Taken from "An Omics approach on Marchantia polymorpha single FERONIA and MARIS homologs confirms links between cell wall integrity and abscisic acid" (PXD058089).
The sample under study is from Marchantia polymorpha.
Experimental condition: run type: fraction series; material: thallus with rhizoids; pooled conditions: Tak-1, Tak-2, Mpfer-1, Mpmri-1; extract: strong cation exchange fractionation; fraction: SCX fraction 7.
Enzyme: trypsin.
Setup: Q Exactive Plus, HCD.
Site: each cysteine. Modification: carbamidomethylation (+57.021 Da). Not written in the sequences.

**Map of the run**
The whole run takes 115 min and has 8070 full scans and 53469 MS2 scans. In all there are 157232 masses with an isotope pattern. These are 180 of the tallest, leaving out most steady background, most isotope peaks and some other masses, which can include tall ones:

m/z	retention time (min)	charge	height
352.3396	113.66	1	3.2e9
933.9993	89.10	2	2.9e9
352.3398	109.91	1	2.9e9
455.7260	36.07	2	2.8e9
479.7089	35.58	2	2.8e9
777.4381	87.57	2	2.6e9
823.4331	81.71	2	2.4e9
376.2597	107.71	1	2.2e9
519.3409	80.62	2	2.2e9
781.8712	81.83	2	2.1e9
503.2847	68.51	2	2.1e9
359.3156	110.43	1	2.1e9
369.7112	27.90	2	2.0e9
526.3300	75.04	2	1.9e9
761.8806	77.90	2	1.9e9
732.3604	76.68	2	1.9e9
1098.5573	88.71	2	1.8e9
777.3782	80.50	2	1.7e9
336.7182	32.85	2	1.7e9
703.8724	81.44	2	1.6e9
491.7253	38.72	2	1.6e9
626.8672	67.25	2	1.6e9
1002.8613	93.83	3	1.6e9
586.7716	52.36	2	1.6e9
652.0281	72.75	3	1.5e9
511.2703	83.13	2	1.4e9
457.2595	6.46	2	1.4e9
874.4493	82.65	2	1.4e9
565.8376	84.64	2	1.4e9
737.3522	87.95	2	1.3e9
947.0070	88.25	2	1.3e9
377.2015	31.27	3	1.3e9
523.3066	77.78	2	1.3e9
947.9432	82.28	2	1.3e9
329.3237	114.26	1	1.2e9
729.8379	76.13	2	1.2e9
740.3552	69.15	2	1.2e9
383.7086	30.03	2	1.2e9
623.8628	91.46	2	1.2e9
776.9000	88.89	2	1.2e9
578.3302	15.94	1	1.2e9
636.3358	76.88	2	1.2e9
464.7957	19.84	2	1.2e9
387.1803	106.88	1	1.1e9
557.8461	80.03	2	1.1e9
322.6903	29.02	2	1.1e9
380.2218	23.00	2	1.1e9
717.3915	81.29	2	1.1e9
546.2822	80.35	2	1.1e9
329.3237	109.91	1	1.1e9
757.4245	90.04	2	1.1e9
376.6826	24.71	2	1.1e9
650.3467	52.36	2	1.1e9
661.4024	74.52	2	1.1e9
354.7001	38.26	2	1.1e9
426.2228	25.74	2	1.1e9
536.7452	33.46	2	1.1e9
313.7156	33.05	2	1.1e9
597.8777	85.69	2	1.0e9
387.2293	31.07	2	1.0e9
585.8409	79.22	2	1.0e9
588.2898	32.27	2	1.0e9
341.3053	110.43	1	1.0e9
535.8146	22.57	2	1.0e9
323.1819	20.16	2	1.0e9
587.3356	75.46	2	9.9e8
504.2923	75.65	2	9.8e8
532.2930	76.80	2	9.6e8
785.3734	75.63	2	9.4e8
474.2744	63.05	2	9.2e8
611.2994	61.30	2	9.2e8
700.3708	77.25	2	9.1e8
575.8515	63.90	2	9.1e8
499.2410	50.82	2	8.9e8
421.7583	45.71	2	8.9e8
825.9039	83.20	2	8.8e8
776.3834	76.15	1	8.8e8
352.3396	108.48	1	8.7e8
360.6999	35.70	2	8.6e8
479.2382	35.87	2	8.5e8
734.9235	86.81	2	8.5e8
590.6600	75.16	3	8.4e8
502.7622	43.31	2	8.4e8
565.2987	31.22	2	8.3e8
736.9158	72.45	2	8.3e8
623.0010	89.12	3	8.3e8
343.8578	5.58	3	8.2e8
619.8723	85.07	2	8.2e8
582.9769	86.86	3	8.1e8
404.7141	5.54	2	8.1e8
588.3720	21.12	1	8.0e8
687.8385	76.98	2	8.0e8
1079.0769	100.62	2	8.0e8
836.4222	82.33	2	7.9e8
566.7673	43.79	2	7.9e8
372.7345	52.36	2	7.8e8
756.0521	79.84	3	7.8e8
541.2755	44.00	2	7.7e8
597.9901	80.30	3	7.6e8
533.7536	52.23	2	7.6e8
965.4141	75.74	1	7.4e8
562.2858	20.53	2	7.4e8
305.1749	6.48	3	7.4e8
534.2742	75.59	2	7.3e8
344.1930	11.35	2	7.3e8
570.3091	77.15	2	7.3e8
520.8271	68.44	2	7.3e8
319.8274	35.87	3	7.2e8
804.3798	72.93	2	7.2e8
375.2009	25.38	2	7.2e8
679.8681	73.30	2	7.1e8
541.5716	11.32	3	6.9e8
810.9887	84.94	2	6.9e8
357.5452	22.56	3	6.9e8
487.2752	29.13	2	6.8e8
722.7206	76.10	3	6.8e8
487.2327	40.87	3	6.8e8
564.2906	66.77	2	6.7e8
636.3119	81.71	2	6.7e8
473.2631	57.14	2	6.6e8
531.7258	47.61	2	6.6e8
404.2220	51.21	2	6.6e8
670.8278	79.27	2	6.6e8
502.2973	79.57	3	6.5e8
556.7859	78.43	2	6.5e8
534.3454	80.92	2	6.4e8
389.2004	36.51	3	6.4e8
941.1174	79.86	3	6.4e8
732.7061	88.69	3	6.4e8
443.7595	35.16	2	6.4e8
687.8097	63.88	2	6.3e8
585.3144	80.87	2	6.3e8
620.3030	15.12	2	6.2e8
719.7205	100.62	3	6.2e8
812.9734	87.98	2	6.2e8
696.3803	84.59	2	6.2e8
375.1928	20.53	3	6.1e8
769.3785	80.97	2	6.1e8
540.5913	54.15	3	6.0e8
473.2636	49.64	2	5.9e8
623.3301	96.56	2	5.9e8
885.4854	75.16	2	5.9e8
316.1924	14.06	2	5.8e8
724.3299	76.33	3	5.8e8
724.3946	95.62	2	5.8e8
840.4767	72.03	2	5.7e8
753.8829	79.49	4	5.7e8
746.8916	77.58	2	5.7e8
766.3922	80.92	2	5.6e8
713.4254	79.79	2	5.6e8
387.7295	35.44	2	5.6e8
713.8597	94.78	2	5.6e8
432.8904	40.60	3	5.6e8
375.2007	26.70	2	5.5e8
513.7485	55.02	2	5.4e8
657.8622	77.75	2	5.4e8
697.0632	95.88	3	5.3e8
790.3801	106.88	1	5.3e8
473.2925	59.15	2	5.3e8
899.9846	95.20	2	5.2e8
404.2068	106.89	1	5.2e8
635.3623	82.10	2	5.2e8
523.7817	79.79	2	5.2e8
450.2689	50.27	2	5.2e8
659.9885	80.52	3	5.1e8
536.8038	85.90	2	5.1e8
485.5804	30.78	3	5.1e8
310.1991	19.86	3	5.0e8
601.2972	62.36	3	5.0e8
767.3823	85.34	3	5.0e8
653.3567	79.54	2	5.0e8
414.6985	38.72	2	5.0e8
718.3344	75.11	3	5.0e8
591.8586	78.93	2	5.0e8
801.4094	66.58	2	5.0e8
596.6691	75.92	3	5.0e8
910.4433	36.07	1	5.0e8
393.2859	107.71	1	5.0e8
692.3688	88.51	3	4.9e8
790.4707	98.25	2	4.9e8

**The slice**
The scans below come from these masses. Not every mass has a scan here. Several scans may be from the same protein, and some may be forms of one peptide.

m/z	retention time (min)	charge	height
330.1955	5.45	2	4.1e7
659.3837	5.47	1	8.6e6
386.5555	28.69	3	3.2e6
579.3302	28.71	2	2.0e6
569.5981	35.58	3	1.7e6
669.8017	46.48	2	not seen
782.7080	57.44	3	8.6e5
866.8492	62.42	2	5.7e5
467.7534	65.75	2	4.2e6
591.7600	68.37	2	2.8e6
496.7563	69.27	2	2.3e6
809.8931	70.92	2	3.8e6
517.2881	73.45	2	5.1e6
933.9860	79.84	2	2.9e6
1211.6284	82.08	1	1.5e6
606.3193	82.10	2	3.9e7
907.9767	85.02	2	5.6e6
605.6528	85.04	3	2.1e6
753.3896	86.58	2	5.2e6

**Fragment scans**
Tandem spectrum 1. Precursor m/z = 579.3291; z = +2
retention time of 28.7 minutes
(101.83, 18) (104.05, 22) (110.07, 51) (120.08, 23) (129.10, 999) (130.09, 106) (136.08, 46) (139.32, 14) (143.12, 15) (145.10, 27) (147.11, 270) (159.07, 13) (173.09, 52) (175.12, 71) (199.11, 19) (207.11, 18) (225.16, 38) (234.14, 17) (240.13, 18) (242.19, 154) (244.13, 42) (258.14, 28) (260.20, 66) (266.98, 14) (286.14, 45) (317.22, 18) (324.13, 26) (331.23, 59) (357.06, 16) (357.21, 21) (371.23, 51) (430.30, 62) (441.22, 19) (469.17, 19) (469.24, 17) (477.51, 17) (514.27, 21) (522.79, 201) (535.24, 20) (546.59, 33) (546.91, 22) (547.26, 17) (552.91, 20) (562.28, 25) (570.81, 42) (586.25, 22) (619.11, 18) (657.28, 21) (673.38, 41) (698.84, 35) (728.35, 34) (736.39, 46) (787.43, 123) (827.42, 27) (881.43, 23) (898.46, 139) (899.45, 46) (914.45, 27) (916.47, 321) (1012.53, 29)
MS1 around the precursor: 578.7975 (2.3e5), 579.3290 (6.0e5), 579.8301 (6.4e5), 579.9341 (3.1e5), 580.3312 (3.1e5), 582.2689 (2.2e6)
Fragment matches:
ion	m/z
y1-H2O+	129.10
y1-NH3+	130.09
y1+	147.11
b2-NH3+	225.16
internal KE-H2O	240.13
b2+	242.19
internal KE	258.14
y2+	260.20
internal ADV	286.14
y3+	331.23
b3+	371.23
y4+	430.30
b9-NH3++	441.22
y10-NH3++	514.27
y10++	522.79
precursor-NH3++	570.81
y7+	673.38
b7+	728.35
y8+	787.43
b8+	827.42
b9-NH3+	881.43
b9+	898.46
y9-NH3+	899.45
y9+	916.47
Peptide: LKENGADVAIK, high, 99%

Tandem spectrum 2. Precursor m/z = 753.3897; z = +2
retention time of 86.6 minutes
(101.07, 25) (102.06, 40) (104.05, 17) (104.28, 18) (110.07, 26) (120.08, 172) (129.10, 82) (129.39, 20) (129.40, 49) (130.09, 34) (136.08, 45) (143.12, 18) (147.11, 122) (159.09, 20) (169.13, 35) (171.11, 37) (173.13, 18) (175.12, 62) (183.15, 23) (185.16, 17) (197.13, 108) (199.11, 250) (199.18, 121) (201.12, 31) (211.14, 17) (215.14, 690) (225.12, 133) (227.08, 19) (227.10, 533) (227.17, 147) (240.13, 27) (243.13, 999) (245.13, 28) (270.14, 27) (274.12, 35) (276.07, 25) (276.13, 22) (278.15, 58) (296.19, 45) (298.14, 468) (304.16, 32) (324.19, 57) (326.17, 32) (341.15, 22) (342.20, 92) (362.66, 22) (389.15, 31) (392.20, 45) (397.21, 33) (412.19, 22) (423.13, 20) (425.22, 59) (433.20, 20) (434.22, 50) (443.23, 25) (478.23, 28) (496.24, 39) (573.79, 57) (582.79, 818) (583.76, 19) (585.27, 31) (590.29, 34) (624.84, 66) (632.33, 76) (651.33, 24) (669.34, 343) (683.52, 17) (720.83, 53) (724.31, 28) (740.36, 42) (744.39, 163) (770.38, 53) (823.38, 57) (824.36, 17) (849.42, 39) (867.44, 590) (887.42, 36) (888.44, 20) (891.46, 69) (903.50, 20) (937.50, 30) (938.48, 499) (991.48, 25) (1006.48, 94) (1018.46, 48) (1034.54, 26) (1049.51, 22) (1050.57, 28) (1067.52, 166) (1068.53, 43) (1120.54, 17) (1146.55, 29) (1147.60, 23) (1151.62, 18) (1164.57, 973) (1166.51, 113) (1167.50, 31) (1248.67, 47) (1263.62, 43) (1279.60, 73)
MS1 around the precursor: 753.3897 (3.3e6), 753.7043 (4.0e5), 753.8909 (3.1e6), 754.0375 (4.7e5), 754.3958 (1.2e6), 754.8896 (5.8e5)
Fragment matches:
ion	m/z
a1+	102.06
imm(M)	104.05
imm(F)	120.08
y1-H2O+	129.10
y1-NH3+	130.09
y1+	147.11
internal VP-CO	169.13
internal PT-CO	171.11
internal VP	197.13
internal PT	199.11
a2+	215.14
b2-H2O+	225.12
internal PE	227.10
b2+	243.13
internal PF	245.13
internal APT	270.14
y2+	278.15
internal PEA	298.14
b3-H2O+	324.19
internal VPE	326.17
b3+	342.20
internal PFF	392.20
internal VPEA	397.21
y3+	425.22
y7++	434.22
internal PTPF	443.23
internal PEAPT	496.24
y10-H2O++	573.79
y10++	582.79
internal PTPFF	590.29
y11++	632.33
y5+	669.34
precursor-H2O++	744.39
y6+	770.38
y7-H2O+	849.42
y7+	867.44
y8+	938.48
y9-H2O+	1049.51
y9+	1067.52
y10+	1164.57
Peptide: EIVPEAPTPFFMK, high, 99%

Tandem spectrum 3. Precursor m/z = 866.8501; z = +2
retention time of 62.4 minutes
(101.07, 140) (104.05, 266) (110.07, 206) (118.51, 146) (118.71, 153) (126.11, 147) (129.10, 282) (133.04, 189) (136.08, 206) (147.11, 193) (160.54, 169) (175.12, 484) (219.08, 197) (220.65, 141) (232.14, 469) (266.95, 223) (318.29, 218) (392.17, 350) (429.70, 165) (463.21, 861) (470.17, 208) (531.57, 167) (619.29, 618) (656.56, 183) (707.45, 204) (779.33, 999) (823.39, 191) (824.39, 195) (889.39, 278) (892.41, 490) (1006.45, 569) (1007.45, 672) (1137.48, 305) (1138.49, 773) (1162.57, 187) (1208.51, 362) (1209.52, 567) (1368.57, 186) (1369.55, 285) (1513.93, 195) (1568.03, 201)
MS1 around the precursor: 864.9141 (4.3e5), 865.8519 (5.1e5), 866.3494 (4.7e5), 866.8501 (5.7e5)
Fragment matches:
ion	m/z
imm(M)	104.05
imm(C(cam))	133.04
y1+	175.12
b2+	219.08
y2+	232.14
y3+	392.17
y4+	463.21
y6+	619.29
y7+	779.33
y8+	892.41
y9+	1006.45
y9+ isotope	1007.45
y10+	1137.48
y10+ isotope	1138.49
y11+	1208.51
y11+ isotope	1209.52
y12+	1368.57
Peptide: MSGSCAMNLCGVACGR at M+2, fairly high, 95%

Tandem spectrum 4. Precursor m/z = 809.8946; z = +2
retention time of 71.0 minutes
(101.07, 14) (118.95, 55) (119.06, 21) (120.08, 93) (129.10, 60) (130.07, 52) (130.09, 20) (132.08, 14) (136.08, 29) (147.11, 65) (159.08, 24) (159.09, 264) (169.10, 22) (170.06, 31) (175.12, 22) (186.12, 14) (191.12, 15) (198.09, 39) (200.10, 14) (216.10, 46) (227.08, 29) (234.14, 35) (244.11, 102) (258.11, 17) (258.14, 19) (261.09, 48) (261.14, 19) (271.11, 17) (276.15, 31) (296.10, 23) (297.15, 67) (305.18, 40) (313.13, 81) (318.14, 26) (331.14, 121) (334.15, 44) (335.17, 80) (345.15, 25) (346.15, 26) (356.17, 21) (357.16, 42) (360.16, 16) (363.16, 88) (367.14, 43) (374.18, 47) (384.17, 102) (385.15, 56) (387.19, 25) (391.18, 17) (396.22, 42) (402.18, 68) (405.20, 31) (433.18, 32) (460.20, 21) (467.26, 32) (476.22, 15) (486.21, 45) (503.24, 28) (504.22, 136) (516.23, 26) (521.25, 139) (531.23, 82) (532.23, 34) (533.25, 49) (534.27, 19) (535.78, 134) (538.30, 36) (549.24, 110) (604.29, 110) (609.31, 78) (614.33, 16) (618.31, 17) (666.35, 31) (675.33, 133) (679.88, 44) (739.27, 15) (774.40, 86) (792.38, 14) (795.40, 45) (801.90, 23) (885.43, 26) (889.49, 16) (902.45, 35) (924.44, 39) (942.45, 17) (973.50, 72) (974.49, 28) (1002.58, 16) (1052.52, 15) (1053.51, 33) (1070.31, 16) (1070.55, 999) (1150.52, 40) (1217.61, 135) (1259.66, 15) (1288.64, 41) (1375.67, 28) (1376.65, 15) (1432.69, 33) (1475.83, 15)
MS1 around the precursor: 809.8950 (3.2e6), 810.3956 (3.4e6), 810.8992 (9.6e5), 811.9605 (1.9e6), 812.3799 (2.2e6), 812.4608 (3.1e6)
Fragment matches:
ion	m/z
imm(Q)	101.07
imm(F)	120.08
y1-H2O+	129.10
y1-NH3+	130.09
y1+	147.11
internal SA	159.08
imm(W)	159.09
internal PA	169.10
internal GSA-H2O	198.09
internal AQ	200.10
internal GSA	216.10
b2+	244.11
internal QE	258.11
y2-H2O+	258.14
y2+	276.15
internal PAQ	297.15
b3-H2O+	313.13
b3+	331.14
internal GSAF	363.16
a4+	374.18
b4-H2O+	384.17
y3-H2O+	387.19
internal PAQV	396.22
b4+	402.18
y3+	405.20
internal PAQVA	467.26
y4-NH3+	516.23
a5+	521.25
b5-H2O+	531.23
y4+	533.25
y10++	535.78
internal PAQVAA	538.30
b5+	549.24
y5+	604.29
y11++	609.31
y6+	675.33
y7+	774.40
y8-NH3+	885.43
y8+	902.45
y9+	973.50
y10-NH3+	1053.51
y10+	1070.55
y11+	1217.61
y12+	1288.64
y13+	1375.67
Peptide: WGSAFPAQVAAQEEK, high, 99%

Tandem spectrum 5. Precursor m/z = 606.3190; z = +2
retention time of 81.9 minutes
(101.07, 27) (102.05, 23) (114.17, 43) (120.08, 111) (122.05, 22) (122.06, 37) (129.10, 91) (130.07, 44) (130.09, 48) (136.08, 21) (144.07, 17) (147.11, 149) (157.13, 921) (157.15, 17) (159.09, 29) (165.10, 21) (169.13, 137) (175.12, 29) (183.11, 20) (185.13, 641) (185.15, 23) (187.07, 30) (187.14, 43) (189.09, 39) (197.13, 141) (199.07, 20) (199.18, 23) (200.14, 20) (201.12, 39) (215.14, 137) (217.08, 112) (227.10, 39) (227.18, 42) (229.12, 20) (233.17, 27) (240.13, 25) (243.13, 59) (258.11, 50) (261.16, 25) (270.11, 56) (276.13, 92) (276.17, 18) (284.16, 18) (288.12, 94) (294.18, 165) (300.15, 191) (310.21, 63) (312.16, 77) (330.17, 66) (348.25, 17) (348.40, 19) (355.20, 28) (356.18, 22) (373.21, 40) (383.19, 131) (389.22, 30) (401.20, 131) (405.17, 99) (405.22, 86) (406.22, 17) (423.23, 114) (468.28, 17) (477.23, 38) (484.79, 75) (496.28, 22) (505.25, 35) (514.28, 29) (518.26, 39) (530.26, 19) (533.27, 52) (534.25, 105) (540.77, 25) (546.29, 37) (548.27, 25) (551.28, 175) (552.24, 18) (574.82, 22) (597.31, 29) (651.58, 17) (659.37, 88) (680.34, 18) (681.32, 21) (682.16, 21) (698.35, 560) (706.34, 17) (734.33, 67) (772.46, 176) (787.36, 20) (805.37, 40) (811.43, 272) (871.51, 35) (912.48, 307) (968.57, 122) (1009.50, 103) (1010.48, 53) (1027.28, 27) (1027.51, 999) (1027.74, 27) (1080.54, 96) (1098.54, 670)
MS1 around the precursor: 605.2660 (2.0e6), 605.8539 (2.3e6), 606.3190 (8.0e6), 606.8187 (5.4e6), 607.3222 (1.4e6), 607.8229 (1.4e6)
Fragment matches:
ion	m/z
imm(Q)	101.07
imm(E)	102.05
imm(F)	120.08
y1-H2O+	129.10
y1-NH3+	130.09
y1+	147.11
a2+	157.13
b2+	185.13
internal AD	187.07
internal TL-CO	187.14
internal DT-CO	189.09
internal TL-H2O	197.13
internal DT-H2O	199.07
internal TL	215.14
internal DT	217.08
internal LF-CO	233.17
internal QE	258.11
internal LF	261.16
internal ADT-H2O	270.11
internal FQ	276.13
internal ADT	288.12
y2+	294.18
b3+	300.15
internal DTL-H2O	312.16
internal DTL	330.17
a4+	373.21
b4-H2O+	383.19
internal LFQ	389.22
b4+	401.20
y6++	406.22
y3+	423.23
internal DTLF	477.23
b5-H2O+	496.28
y8-H2O++	505.25
b5+	514.28
internal LFQE	518.26
y4-H2O+	533.27
y4-NH3+	534.25
y9-H2O++	540.77
y4+	551.28
internal FQEF	552.24
precursor-H2O++	597.31
y5-H2O+	680.34
y5-NH3+	681.32
y5+	698.35
y6+	811.43
y7+	912.48
y8-H2O+	1009.50
y8-NH3+	1010.48
y8+	1027.51
y9-H2O+	1080.54
y9+	1098.54
Peptide: IADTLFQEFK, high, 99%
Further peaks fit a co-eluting peptide: LEPVIIELER/2 at m/z 605.86, with y1+ 175.12, b2+ 243.13, y4+ 546.29, y5+ 659.37, y6+ 772.46, y8+ 968.57

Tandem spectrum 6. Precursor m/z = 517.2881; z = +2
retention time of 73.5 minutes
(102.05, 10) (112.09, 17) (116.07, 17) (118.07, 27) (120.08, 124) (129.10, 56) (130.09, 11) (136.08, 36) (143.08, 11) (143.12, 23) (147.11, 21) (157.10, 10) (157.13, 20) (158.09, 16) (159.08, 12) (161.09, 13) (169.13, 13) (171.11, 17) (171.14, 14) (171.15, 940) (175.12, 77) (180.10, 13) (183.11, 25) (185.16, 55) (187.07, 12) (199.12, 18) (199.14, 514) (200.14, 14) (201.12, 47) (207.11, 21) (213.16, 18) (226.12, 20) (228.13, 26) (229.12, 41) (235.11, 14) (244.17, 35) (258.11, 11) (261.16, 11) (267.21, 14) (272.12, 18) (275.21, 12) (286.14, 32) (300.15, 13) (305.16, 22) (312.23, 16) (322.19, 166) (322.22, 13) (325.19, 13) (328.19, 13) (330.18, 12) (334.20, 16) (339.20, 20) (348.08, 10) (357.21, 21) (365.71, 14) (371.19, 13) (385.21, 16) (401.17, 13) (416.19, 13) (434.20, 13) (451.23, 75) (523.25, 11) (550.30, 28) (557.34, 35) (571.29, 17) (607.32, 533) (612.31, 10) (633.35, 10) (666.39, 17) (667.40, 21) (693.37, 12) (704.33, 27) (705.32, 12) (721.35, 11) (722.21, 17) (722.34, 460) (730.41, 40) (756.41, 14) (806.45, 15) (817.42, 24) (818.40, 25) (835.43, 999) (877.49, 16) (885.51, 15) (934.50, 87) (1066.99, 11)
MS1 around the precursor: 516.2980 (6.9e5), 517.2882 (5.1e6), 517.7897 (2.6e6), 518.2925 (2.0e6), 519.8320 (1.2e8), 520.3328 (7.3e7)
Fragment matches:
ion	m/z
imm(E)	102.05
imm(R-NH3)	112.09
imm(F)	120.08
internal GV-CO	129.10
internal GV	157.10
y1-NH3+	158.09
a2+	171.15
y1+	175.12
internal VL-CO	185.16
b2+	199.14
internal LD-CO	201.12
internal VL	213.16
internal LD	229.12
internal DGV	272.12
internal LDG	286.14
y2-NH3+	305.16
b3+	312.23
y2+	322.19
internal VLD	328.19
internal VLDG	385.21
y3-NH3+	434.20
y3+	451.23
y4+	550.30
y5+	607.32
y6-H2O+	704.33
y6-NH3+	705.32
y6+	722.34
y7-H2O+	817.42
y7-NH3+	818.40
y7+	835.43
y8+	934.50
Peptide: VVLDGVEFR, high, 99%

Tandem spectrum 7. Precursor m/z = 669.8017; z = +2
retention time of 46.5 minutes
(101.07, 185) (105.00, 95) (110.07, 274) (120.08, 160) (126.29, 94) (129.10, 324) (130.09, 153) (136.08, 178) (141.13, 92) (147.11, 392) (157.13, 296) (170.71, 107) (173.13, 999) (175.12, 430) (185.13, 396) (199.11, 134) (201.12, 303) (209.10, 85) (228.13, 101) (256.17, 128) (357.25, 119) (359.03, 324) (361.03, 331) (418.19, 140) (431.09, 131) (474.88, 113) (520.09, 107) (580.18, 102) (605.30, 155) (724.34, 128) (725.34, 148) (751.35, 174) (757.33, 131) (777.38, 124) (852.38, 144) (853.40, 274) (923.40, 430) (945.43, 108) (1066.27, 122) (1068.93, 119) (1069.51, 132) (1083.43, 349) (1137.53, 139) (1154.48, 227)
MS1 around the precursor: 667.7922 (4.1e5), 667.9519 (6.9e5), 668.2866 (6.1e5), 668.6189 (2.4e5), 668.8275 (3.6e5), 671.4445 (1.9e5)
Fragment matches:
ion	m/z
imm(Y)	136.08
a2+	157.13
y1+	175.12
b2+	185.13
b3+	256.17
y6+	751.35
y8+	923.40
y9+	1083.43
y10+	1154.48
Peptide: IAACGDYCVGPR, fairly high, 90%

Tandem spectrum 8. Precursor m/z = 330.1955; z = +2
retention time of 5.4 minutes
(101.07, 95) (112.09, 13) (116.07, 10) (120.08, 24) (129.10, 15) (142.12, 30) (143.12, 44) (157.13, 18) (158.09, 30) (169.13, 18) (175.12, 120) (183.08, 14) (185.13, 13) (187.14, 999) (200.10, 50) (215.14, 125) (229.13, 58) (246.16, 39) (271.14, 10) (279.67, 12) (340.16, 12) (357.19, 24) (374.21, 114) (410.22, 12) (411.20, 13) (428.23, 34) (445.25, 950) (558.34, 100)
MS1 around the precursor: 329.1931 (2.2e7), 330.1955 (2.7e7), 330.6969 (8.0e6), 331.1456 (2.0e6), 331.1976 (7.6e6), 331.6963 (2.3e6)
Fragment matches:
ion	m/z
imm(R-NH3)	112.09
internal IA-CO	157.13
y1-NH3+	158.09
y1+	175.12
internal IA	185.13
a2+	187.14
internal AAG	200.10
b2+	215.14
internal AAAG	271.14
y6++	279.67
y4-NH3+	357.19
y4+	374.21
y5-NH3+	428.23
y5+	445.25
y6+	558.34
Peptide: TIAAAGR, fairly high, 90%

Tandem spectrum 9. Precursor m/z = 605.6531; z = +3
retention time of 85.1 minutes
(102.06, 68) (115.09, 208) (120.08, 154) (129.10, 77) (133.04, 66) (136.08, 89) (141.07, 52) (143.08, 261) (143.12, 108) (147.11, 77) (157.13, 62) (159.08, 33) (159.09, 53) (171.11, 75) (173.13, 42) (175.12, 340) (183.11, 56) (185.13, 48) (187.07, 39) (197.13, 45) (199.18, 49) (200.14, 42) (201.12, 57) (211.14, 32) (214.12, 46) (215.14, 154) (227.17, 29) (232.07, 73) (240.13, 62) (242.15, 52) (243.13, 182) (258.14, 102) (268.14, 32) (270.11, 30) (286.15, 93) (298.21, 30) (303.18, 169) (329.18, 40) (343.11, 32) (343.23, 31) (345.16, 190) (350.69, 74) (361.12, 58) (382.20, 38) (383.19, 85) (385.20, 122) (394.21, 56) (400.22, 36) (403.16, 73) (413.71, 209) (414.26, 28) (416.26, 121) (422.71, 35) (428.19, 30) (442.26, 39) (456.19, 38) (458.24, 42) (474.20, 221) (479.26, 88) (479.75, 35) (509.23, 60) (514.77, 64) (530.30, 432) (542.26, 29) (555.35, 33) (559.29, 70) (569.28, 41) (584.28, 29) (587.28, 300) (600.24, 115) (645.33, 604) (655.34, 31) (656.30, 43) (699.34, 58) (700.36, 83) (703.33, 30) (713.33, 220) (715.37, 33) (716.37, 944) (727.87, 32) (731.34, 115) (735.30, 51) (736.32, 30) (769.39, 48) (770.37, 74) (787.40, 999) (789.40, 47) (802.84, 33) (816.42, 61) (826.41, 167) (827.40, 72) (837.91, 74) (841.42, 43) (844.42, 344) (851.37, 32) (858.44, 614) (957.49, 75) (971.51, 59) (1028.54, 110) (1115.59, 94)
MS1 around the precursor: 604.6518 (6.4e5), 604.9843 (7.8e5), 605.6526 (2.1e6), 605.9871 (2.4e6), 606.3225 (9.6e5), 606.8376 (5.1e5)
Fragment matches:
ion	m/z
imm(E)	102.06
internal AA-CO	115.09
imm(C(cam))	133.04
internal AA	143.08
internal GL-CO	143.12
internal AI-CO	157.13
internal AD-CO	159.08
internal GL	171.11
internal LS-CO	173.13
y1+	175.12
internal LS-H2O	183.11
internal AI	185.13
internal AD	187.07
internal IL-CO	199.18
internal LS	201.12
internal AAA	214.12
a2+	215.14
internal IL	227.17
internal CA	232.07
internal LSG-H2O	240.13
internal IQ	242.15
b2+	243.13
internal LSG	258.14
y2-NH3+	286.15
internal AIL	298.21
y2+	303.18
internal SGLA	329.18
internal ECA-H2O	343.11
internal CAI	345.16
internal ECA	361.12
y7-H2O++	385.20
y7++	394.21
b3+	403.16
y3+	416.26
b4-H2O+	456.19
internal CAIL	458.24
b4+	474.20
y10++	514.77
y4+	530.30
a5+	559.29
b5-H2O+	569.28
b5+	587.28
y5+	645.33
y6-NH3+	699.34
b6+	700.36
y6+	716.37
b7-H2O+	769.39
y7-NH3+	770.37
b7+	787.40
b8-H2O+	826.41
y8-NH3+	841.42
b8+	844.42
y8+	858.44
b10+	1028.54
y11+	1115.59
Peptide: IECAILSGLAAADNIQR, high, 99%

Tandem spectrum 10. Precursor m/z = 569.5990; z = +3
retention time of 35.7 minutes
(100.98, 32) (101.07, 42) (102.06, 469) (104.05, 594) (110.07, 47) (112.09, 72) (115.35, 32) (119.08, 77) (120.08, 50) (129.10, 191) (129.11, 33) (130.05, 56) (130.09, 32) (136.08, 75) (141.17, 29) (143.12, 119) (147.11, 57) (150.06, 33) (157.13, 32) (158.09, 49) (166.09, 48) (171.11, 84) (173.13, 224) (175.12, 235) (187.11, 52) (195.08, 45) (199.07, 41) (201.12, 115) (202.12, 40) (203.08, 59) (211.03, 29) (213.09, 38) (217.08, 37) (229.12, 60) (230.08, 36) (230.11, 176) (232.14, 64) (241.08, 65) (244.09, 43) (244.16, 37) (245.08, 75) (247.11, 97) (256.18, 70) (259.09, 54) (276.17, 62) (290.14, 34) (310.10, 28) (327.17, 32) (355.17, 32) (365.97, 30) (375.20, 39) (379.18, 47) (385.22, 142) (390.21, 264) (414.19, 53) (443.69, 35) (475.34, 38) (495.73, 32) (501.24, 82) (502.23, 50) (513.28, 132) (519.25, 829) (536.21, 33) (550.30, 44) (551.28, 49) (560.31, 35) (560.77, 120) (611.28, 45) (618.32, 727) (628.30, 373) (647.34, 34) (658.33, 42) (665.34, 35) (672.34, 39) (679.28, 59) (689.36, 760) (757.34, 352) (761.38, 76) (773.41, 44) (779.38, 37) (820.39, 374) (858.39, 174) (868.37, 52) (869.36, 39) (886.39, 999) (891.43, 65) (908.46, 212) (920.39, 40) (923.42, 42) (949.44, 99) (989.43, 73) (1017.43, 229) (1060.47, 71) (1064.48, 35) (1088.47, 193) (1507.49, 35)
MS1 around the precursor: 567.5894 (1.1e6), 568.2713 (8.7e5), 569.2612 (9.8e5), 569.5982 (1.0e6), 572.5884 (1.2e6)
Fragment matches:
ion	m/z
imm(Q)	101.07
imm(E)	102.06
imm(M)	104.05
imm(R-NH3)	112.09
b2-NH3++	120.08
internal AV-CO	143.12
y1-NH3+	158.09
internal AV	171.11
y1+	175.12
internal VE-CO	201.12
internal VE-CO isotope	202.12
internal MA	203.08
internal DE-CO	217.08
internal VE	229.12
internal EE-H2O	241.08
internal QD	244.09
internal DE	245.08
b2+	256.18
internal EE	259.09
y2+	276.17
b6++	379.18
b3+	385.22
y3+	390.21
b7++	443.69
y4-H2O+	501.24
b4+	513.28
y4+	519.25
b5-NH3+	611.28
y5+	618.32
b5+	628.30
y6+	689.36
b6+	757.34
y7+	820.39
a7+	858.39
b7-H2O+	868.37
b7-NH3+	869.36
b7+	886.39
y8+	949.44
a8+	989.43
b8+	1017.43
y9-H2O+	1060.47
b9+	1088.47
Peptide: RVEQDEEMAVENTR at M+1, high, 99%

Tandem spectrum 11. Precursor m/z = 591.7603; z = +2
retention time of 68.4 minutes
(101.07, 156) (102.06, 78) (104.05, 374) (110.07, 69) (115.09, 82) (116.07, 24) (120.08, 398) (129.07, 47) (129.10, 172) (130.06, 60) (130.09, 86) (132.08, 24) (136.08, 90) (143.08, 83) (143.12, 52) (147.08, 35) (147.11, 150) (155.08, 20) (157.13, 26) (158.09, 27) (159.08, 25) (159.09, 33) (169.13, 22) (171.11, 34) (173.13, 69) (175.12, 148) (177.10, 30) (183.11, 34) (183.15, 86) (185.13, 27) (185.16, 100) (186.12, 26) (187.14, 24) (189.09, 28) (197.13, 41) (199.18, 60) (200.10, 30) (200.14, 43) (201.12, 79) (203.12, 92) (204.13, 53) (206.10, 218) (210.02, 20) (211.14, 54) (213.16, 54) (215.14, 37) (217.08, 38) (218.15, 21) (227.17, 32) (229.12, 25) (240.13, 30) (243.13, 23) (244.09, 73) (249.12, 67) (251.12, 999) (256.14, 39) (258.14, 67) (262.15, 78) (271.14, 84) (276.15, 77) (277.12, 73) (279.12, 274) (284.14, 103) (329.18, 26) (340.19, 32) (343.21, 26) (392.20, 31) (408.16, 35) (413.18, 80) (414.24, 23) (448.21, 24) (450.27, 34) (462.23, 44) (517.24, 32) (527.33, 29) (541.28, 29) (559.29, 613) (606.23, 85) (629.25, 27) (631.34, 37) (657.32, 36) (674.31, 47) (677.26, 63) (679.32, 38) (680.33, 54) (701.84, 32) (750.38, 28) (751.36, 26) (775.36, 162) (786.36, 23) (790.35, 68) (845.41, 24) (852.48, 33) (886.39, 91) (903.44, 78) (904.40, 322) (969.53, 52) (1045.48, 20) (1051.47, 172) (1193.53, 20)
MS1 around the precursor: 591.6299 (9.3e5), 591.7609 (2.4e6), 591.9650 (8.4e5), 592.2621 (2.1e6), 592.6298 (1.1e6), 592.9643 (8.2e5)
Fragment matches:
ion	m/z
imm(E)	102.06
imm(M)	104.05
imm(F)	120.08
y1-H2O+	129.10
y1-NH3+	130.09
y1+	147.11
imm(W)	159.09
internal TD-CO	189.09
internal TD	217.08
internal FE-CO	249.12
a2+	251.12
internal PW-CO	256.14
y2-H2O+	258.14
y4-H2O++	271.14
y2+	276.15
internal FE	277.12
b2+	279.12
internal PW	284.14
b3+	408.16
internal PWE	413.18
y3+	462.23
y8-H2O++	517.24
y4-H2O+	541.28
y4+	559.29
b5-H2O+	606.23
y5+	674.31
y6+	775.36
y7-H2O+	886.39
y7+	904.40
y8+	1051.47
Peptide: MFETDPWEK, high, 99%

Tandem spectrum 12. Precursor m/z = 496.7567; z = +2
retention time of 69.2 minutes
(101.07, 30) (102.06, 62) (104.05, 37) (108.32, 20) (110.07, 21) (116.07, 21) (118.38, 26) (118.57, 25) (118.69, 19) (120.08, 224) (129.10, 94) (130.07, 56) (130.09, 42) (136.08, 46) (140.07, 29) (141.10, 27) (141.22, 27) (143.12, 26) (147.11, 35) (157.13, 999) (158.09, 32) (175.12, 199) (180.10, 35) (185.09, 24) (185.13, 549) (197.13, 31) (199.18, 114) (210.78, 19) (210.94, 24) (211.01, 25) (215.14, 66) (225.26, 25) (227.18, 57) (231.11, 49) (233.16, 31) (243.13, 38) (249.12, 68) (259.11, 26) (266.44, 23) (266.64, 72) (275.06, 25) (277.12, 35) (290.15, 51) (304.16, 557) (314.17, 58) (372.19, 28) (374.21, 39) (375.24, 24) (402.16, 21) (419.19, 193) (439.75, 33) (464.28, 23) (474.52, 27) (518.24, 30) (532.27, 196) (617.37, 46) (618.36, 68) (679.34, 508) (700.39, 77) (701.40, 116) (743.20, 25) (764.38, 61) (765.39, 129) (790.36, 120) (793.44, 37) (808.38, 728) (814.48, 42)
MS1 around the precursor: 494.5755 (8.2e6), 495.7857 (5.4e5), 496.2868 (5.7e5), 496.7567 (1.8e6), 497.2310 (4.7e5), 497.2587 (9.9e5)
Fragment matches:
ion	m/z
imm(E)	102.06
imm(F)	120.08
a2+	157.13
y1-NH3+	158.09
y1+	175.12
b2+	185.13
internal LE-CO	215.14
internal LE	243.13
internal EF-CO	249.12
internal EF-H2O	259.11
y4++	266.64
internal EF	277.12
y2+	304.16
b3+	314.17
y3-NH3+	402.16
y3+	419.19
y4+	532.27
y5+	679.34
y6+	808.38
Peptide: ALEFLDER, high, 99%

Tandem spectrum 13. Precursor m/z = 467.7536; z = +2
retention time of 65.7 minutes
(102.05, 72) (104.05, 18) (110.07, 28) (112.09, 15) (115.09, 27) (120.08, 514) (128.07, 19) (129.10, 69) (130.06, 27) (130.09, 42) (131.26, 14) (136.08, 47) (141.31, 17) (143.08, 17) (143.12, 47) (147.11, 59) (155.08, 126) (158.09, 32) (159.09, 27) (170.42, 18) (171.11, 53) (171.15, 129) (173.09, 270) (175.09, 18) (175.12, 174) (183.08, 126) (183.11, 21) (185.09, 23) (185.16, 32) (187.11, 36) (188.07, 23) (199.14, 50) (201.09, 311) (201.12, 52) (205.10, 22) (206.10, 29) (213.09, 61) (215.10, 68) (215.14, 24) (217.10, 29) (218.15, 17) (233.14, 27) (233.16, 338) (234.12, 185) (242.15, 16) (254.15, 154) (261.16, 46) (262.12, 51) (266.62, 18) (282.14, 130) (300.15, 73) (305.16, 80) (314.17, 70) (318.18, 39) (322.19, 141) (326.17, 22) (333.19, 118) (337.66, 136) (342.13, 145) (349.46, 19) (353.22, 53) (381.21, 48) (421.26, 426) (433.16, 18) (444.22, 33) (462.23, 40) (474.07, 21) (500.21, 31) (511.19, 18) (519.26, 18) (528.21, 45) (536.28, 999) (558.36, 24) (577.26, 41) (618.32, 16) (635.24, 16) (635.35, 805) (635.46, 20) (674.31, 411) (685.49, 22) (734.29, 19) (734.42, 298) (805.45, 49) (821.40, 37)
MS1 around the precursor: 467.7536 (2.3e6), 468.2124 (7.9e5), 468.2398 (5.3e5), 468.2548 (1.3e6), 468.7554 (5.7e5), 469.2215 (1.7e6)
Fragment matches:
ion	m/z
a1+	102.05
imm(R-NH3)	112.09
imm(F)	120.08
internal AV-CO	143.12
y1-NH3+	158.09
internal AV	171.11
internal VV-CO	171.15
a2+	173.09
y1+	175.12
b2-H2O+	183.08
internal VD-CO	187.11
internal VV	199.14
b2+	201.09
internal VD	215.10
b3-H2O+	282.14
b3+	300.15
y2-NH3+	305.16
internal VVD	314.17
y5++	318.18
y2+	322.19
b4-H2O+	381.21
y3+	421.26
y4+	536.28
y5+	635.35
y6+	734.42
y7+	805.45
Peptide: EAVVDVFR, high, 99%

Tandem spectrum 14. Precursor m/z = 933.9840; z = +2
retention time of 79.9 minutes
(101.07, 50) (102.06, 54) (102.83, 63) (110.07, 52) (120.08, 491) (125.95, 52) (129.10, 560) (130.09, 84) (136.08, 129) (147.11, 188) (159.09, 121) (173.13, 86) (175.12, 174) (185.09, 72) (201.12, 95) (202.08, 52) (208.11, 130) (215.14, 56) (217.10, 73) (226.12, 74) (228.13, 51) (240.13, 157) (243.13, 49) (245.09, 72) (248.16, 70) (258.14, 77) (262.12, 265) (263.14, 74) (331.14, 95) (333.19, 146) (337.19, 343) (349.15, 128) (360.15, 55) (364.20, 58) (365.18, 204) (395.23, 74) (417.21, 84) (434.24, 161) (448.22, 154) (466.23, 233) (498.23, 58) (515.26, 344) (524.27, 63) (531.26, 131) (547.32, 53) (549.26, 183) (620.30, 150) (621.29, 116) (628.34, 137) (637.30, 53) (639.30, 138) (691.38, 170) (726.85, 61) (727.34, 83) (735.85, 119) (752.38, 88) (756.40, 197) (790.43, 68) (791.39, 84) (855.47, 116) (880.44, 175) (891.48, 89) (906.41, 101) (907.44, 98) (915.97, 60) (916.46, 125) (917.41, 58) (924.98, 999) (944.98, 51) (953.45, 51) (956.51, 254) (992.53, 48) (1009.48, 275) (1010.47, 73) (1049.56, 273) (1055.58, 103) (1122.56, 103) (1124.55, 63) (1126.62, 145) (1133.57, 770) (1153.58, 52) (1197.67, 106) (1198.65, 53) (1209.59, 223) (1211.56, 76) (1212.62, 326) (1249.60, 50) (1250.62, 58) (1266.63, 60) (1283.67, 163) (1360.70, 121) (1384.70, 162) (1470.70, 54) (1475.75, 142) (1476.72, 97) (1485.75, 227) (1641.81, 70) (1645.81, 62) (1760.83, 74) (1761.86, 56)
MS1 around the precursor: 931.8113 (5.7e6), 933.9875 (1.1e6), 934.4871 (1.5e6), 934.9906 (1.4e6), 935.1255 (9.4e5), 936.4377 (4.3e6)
Fragment matches:
ion	m/z
a1+	101.07
y1-H2O+	129.10
y1-NH3+	130.09
imm(Y)	136.08
y1+	147.11
imm(W)	159.09
b2-H2O+	208.11
b2+	226.12
internal GVT-H2O	240.13
internal GVT	258.14
y2+	333.19
b4-H2O+	364.20
b4-NH3+	365.18
y3-NH3+	417.21
y3+	434.24
b5-NH3+	466.23
y4+	547.32
y6+	691.38
y7+	790.43
y8+	891.48
precursor-H2O++	924.98
y9+	992.53
y10+	1049.56
y11+	1212.62
y12-NH3+	1266.63
y12+	1283.67
y13+	1384.70
y14+	1485.75
Peptide: QPGVTTAYGTTVGSLTWK, high, 99%

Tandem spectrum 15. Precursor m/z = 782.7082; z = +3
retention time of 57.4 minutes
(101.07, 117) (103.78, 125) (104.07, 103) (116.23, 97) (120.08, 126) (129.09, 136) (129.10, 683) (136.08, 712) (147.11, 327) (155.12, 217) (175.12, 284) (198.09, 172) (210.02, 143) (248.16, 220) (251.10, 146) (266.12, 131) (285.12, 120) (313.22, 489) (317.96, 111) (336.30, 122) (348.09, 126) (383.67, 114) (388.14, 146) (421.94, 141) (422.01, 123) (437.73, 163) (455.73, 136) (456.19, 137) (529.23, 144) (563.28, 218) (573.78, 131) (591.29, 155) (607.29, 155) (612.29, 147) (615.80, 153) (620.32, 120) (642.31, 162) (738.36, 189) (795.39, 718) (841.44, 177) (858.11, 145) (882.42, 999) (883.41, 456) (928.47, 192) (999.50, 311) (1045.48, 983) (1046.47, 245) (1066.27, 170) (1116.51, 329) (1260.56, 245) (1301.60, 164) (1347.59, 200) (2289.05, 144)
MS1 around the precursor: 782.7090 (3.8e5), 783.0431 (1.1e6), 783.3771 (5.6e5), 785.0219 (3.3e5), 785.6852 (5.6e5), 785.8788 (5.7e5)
Fragment matches:
ion	m/z
imm(Q)	101.07
imm(F)	120.08
y1-H2O+	129.10
imm(Y)	136.08
y1+	147.11
y2+	248.16
internal YS	251.10
b3+	313.22
b9-H2O++	455.73
internal PESSQ	529.23
b12-H2O++	563.28
y5+	591.29
b13-NH3++	607.29
b13++	615.80
b14-H2O++	642.31
y6+	738.36
y7+	795.39
b8+	841.44
y8+	882.42
b9+	928.47
b10+	999.50
y9+	1045.48
y10+	1116.51
y12+	1260.56
y13+	1347.59
Peptide: KIAPESSQSASGSAYSGFDEVTK, high, 99%

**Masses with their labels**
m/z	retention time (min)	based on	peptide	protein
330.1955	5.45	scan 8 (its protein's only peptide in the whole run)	TIAAAGR	Calmodulin-lysine N-methyltransferase (A0A176WU23) (rests on one peptide)
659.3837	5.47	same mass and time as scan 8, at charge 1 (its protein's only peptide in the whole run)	TIAAAGR	Calmodulin-lysine N-methyltransferase (A0A176WU23) (rests on one peptide)
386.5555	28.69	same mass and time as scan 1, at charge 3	LKENGADVAIK	Protein kinase domain-containing protein (A0AAF6BAL1)
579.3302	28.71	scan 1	LKENGADVAIK	Protein kinase domain-containing protein (A0AAF6BAL1)
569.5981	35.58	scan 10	RVEQDEEMAVENTR at M+1	Origin recognition complex subunit 1 (A0A176WKH3)
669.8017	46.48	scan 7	IAACGDYCVGPR	Amine oxidase domain-containing protein (A0AAF6AQ84)
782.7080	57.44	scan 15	KIAPESSQSASGSAYSGFDEVTK	Origin recognition complex subunit 1 (A0A176WKH3)
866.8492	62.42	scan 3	MSGSCAMNLCGVACGR at M+2	Inositol-1-monophosphatase (A0AAF6AVB5)
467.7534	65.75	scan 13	EAVVDVFR	Inositol-1-monophosphatase (A0AAF6AVB5)
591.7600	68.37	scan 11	MFETDPWEK	Protein kinase domain-containing protein (A0AAF6BAL1)
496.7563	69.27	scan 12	ALEFLDER	Origin recognition complex subunit 1 (A0A176WKH3)
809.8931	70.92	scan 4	WGSAFPAQVAAQEEK	Amine oxidase domain-containing protein (A0AAF6AQ84)
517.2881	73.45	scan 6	VVLDGVEFR	Origin recognition complex subunit 1 (A0A176WKH3)
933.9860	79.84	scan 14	QPGVTTAYGTTVGSLTWK	Amine oxidase domain-containing protein (A0AAF6AQ84)
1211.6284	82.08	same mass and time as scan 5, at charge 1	IADTLFQEFK	Amine oxidase domain-containing protein (A0AAF6AQ84)
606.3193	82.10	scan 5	IADTLFQEFK	Amine oxidase domain-containing protein (A0AAF6AQ84)
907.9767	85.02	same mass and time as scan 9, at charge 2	IECAILSGLAAADNIQR	Amine oxidase domain-containing protein (A0AAF6AQ84)
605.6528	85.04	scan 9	IECAILSGLAAADNIQR	Amine oxidase domain-containing protein (A0AAF6AQ84)
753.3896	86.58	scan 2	EIVPEAPTPFFMK	Amine oxidase domain-containing protein (A0AAF6AQ84)

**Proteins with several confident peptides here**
- Scans 1 and 11: 2 peptides of Protein kinase domain-containing protein (Mp_4g16690, A0AAF6BAL1). These scans cover residues 173-183 and 493-501 of its 550 residues.
- Scans 2, 4, 5, 7, 9 and 14: 6 peptides of Amine oxidase domain-containing protein (Mp_1g14760, A0AAF6AQ84). These scans cover residues 189-206, 349-371, 375-389 and 398-426 of its 435 residues.
- Scans 3 and 13: 2 peptides of Inositol-1-monophosphatase (Mp_1g28700, A0AAF6AVB5). These scans cover residues 194-209 and 262-269 of its 272 residues.
- Scans 6, 10, 12 and 15: 4 peptides of Origin recognition complex subunit 1 (AXG93_4689s1570, A0A176WKH3). These scans cover residues 155-168, 543-565, 632-640 and 1026-1033 of its 1343 residues.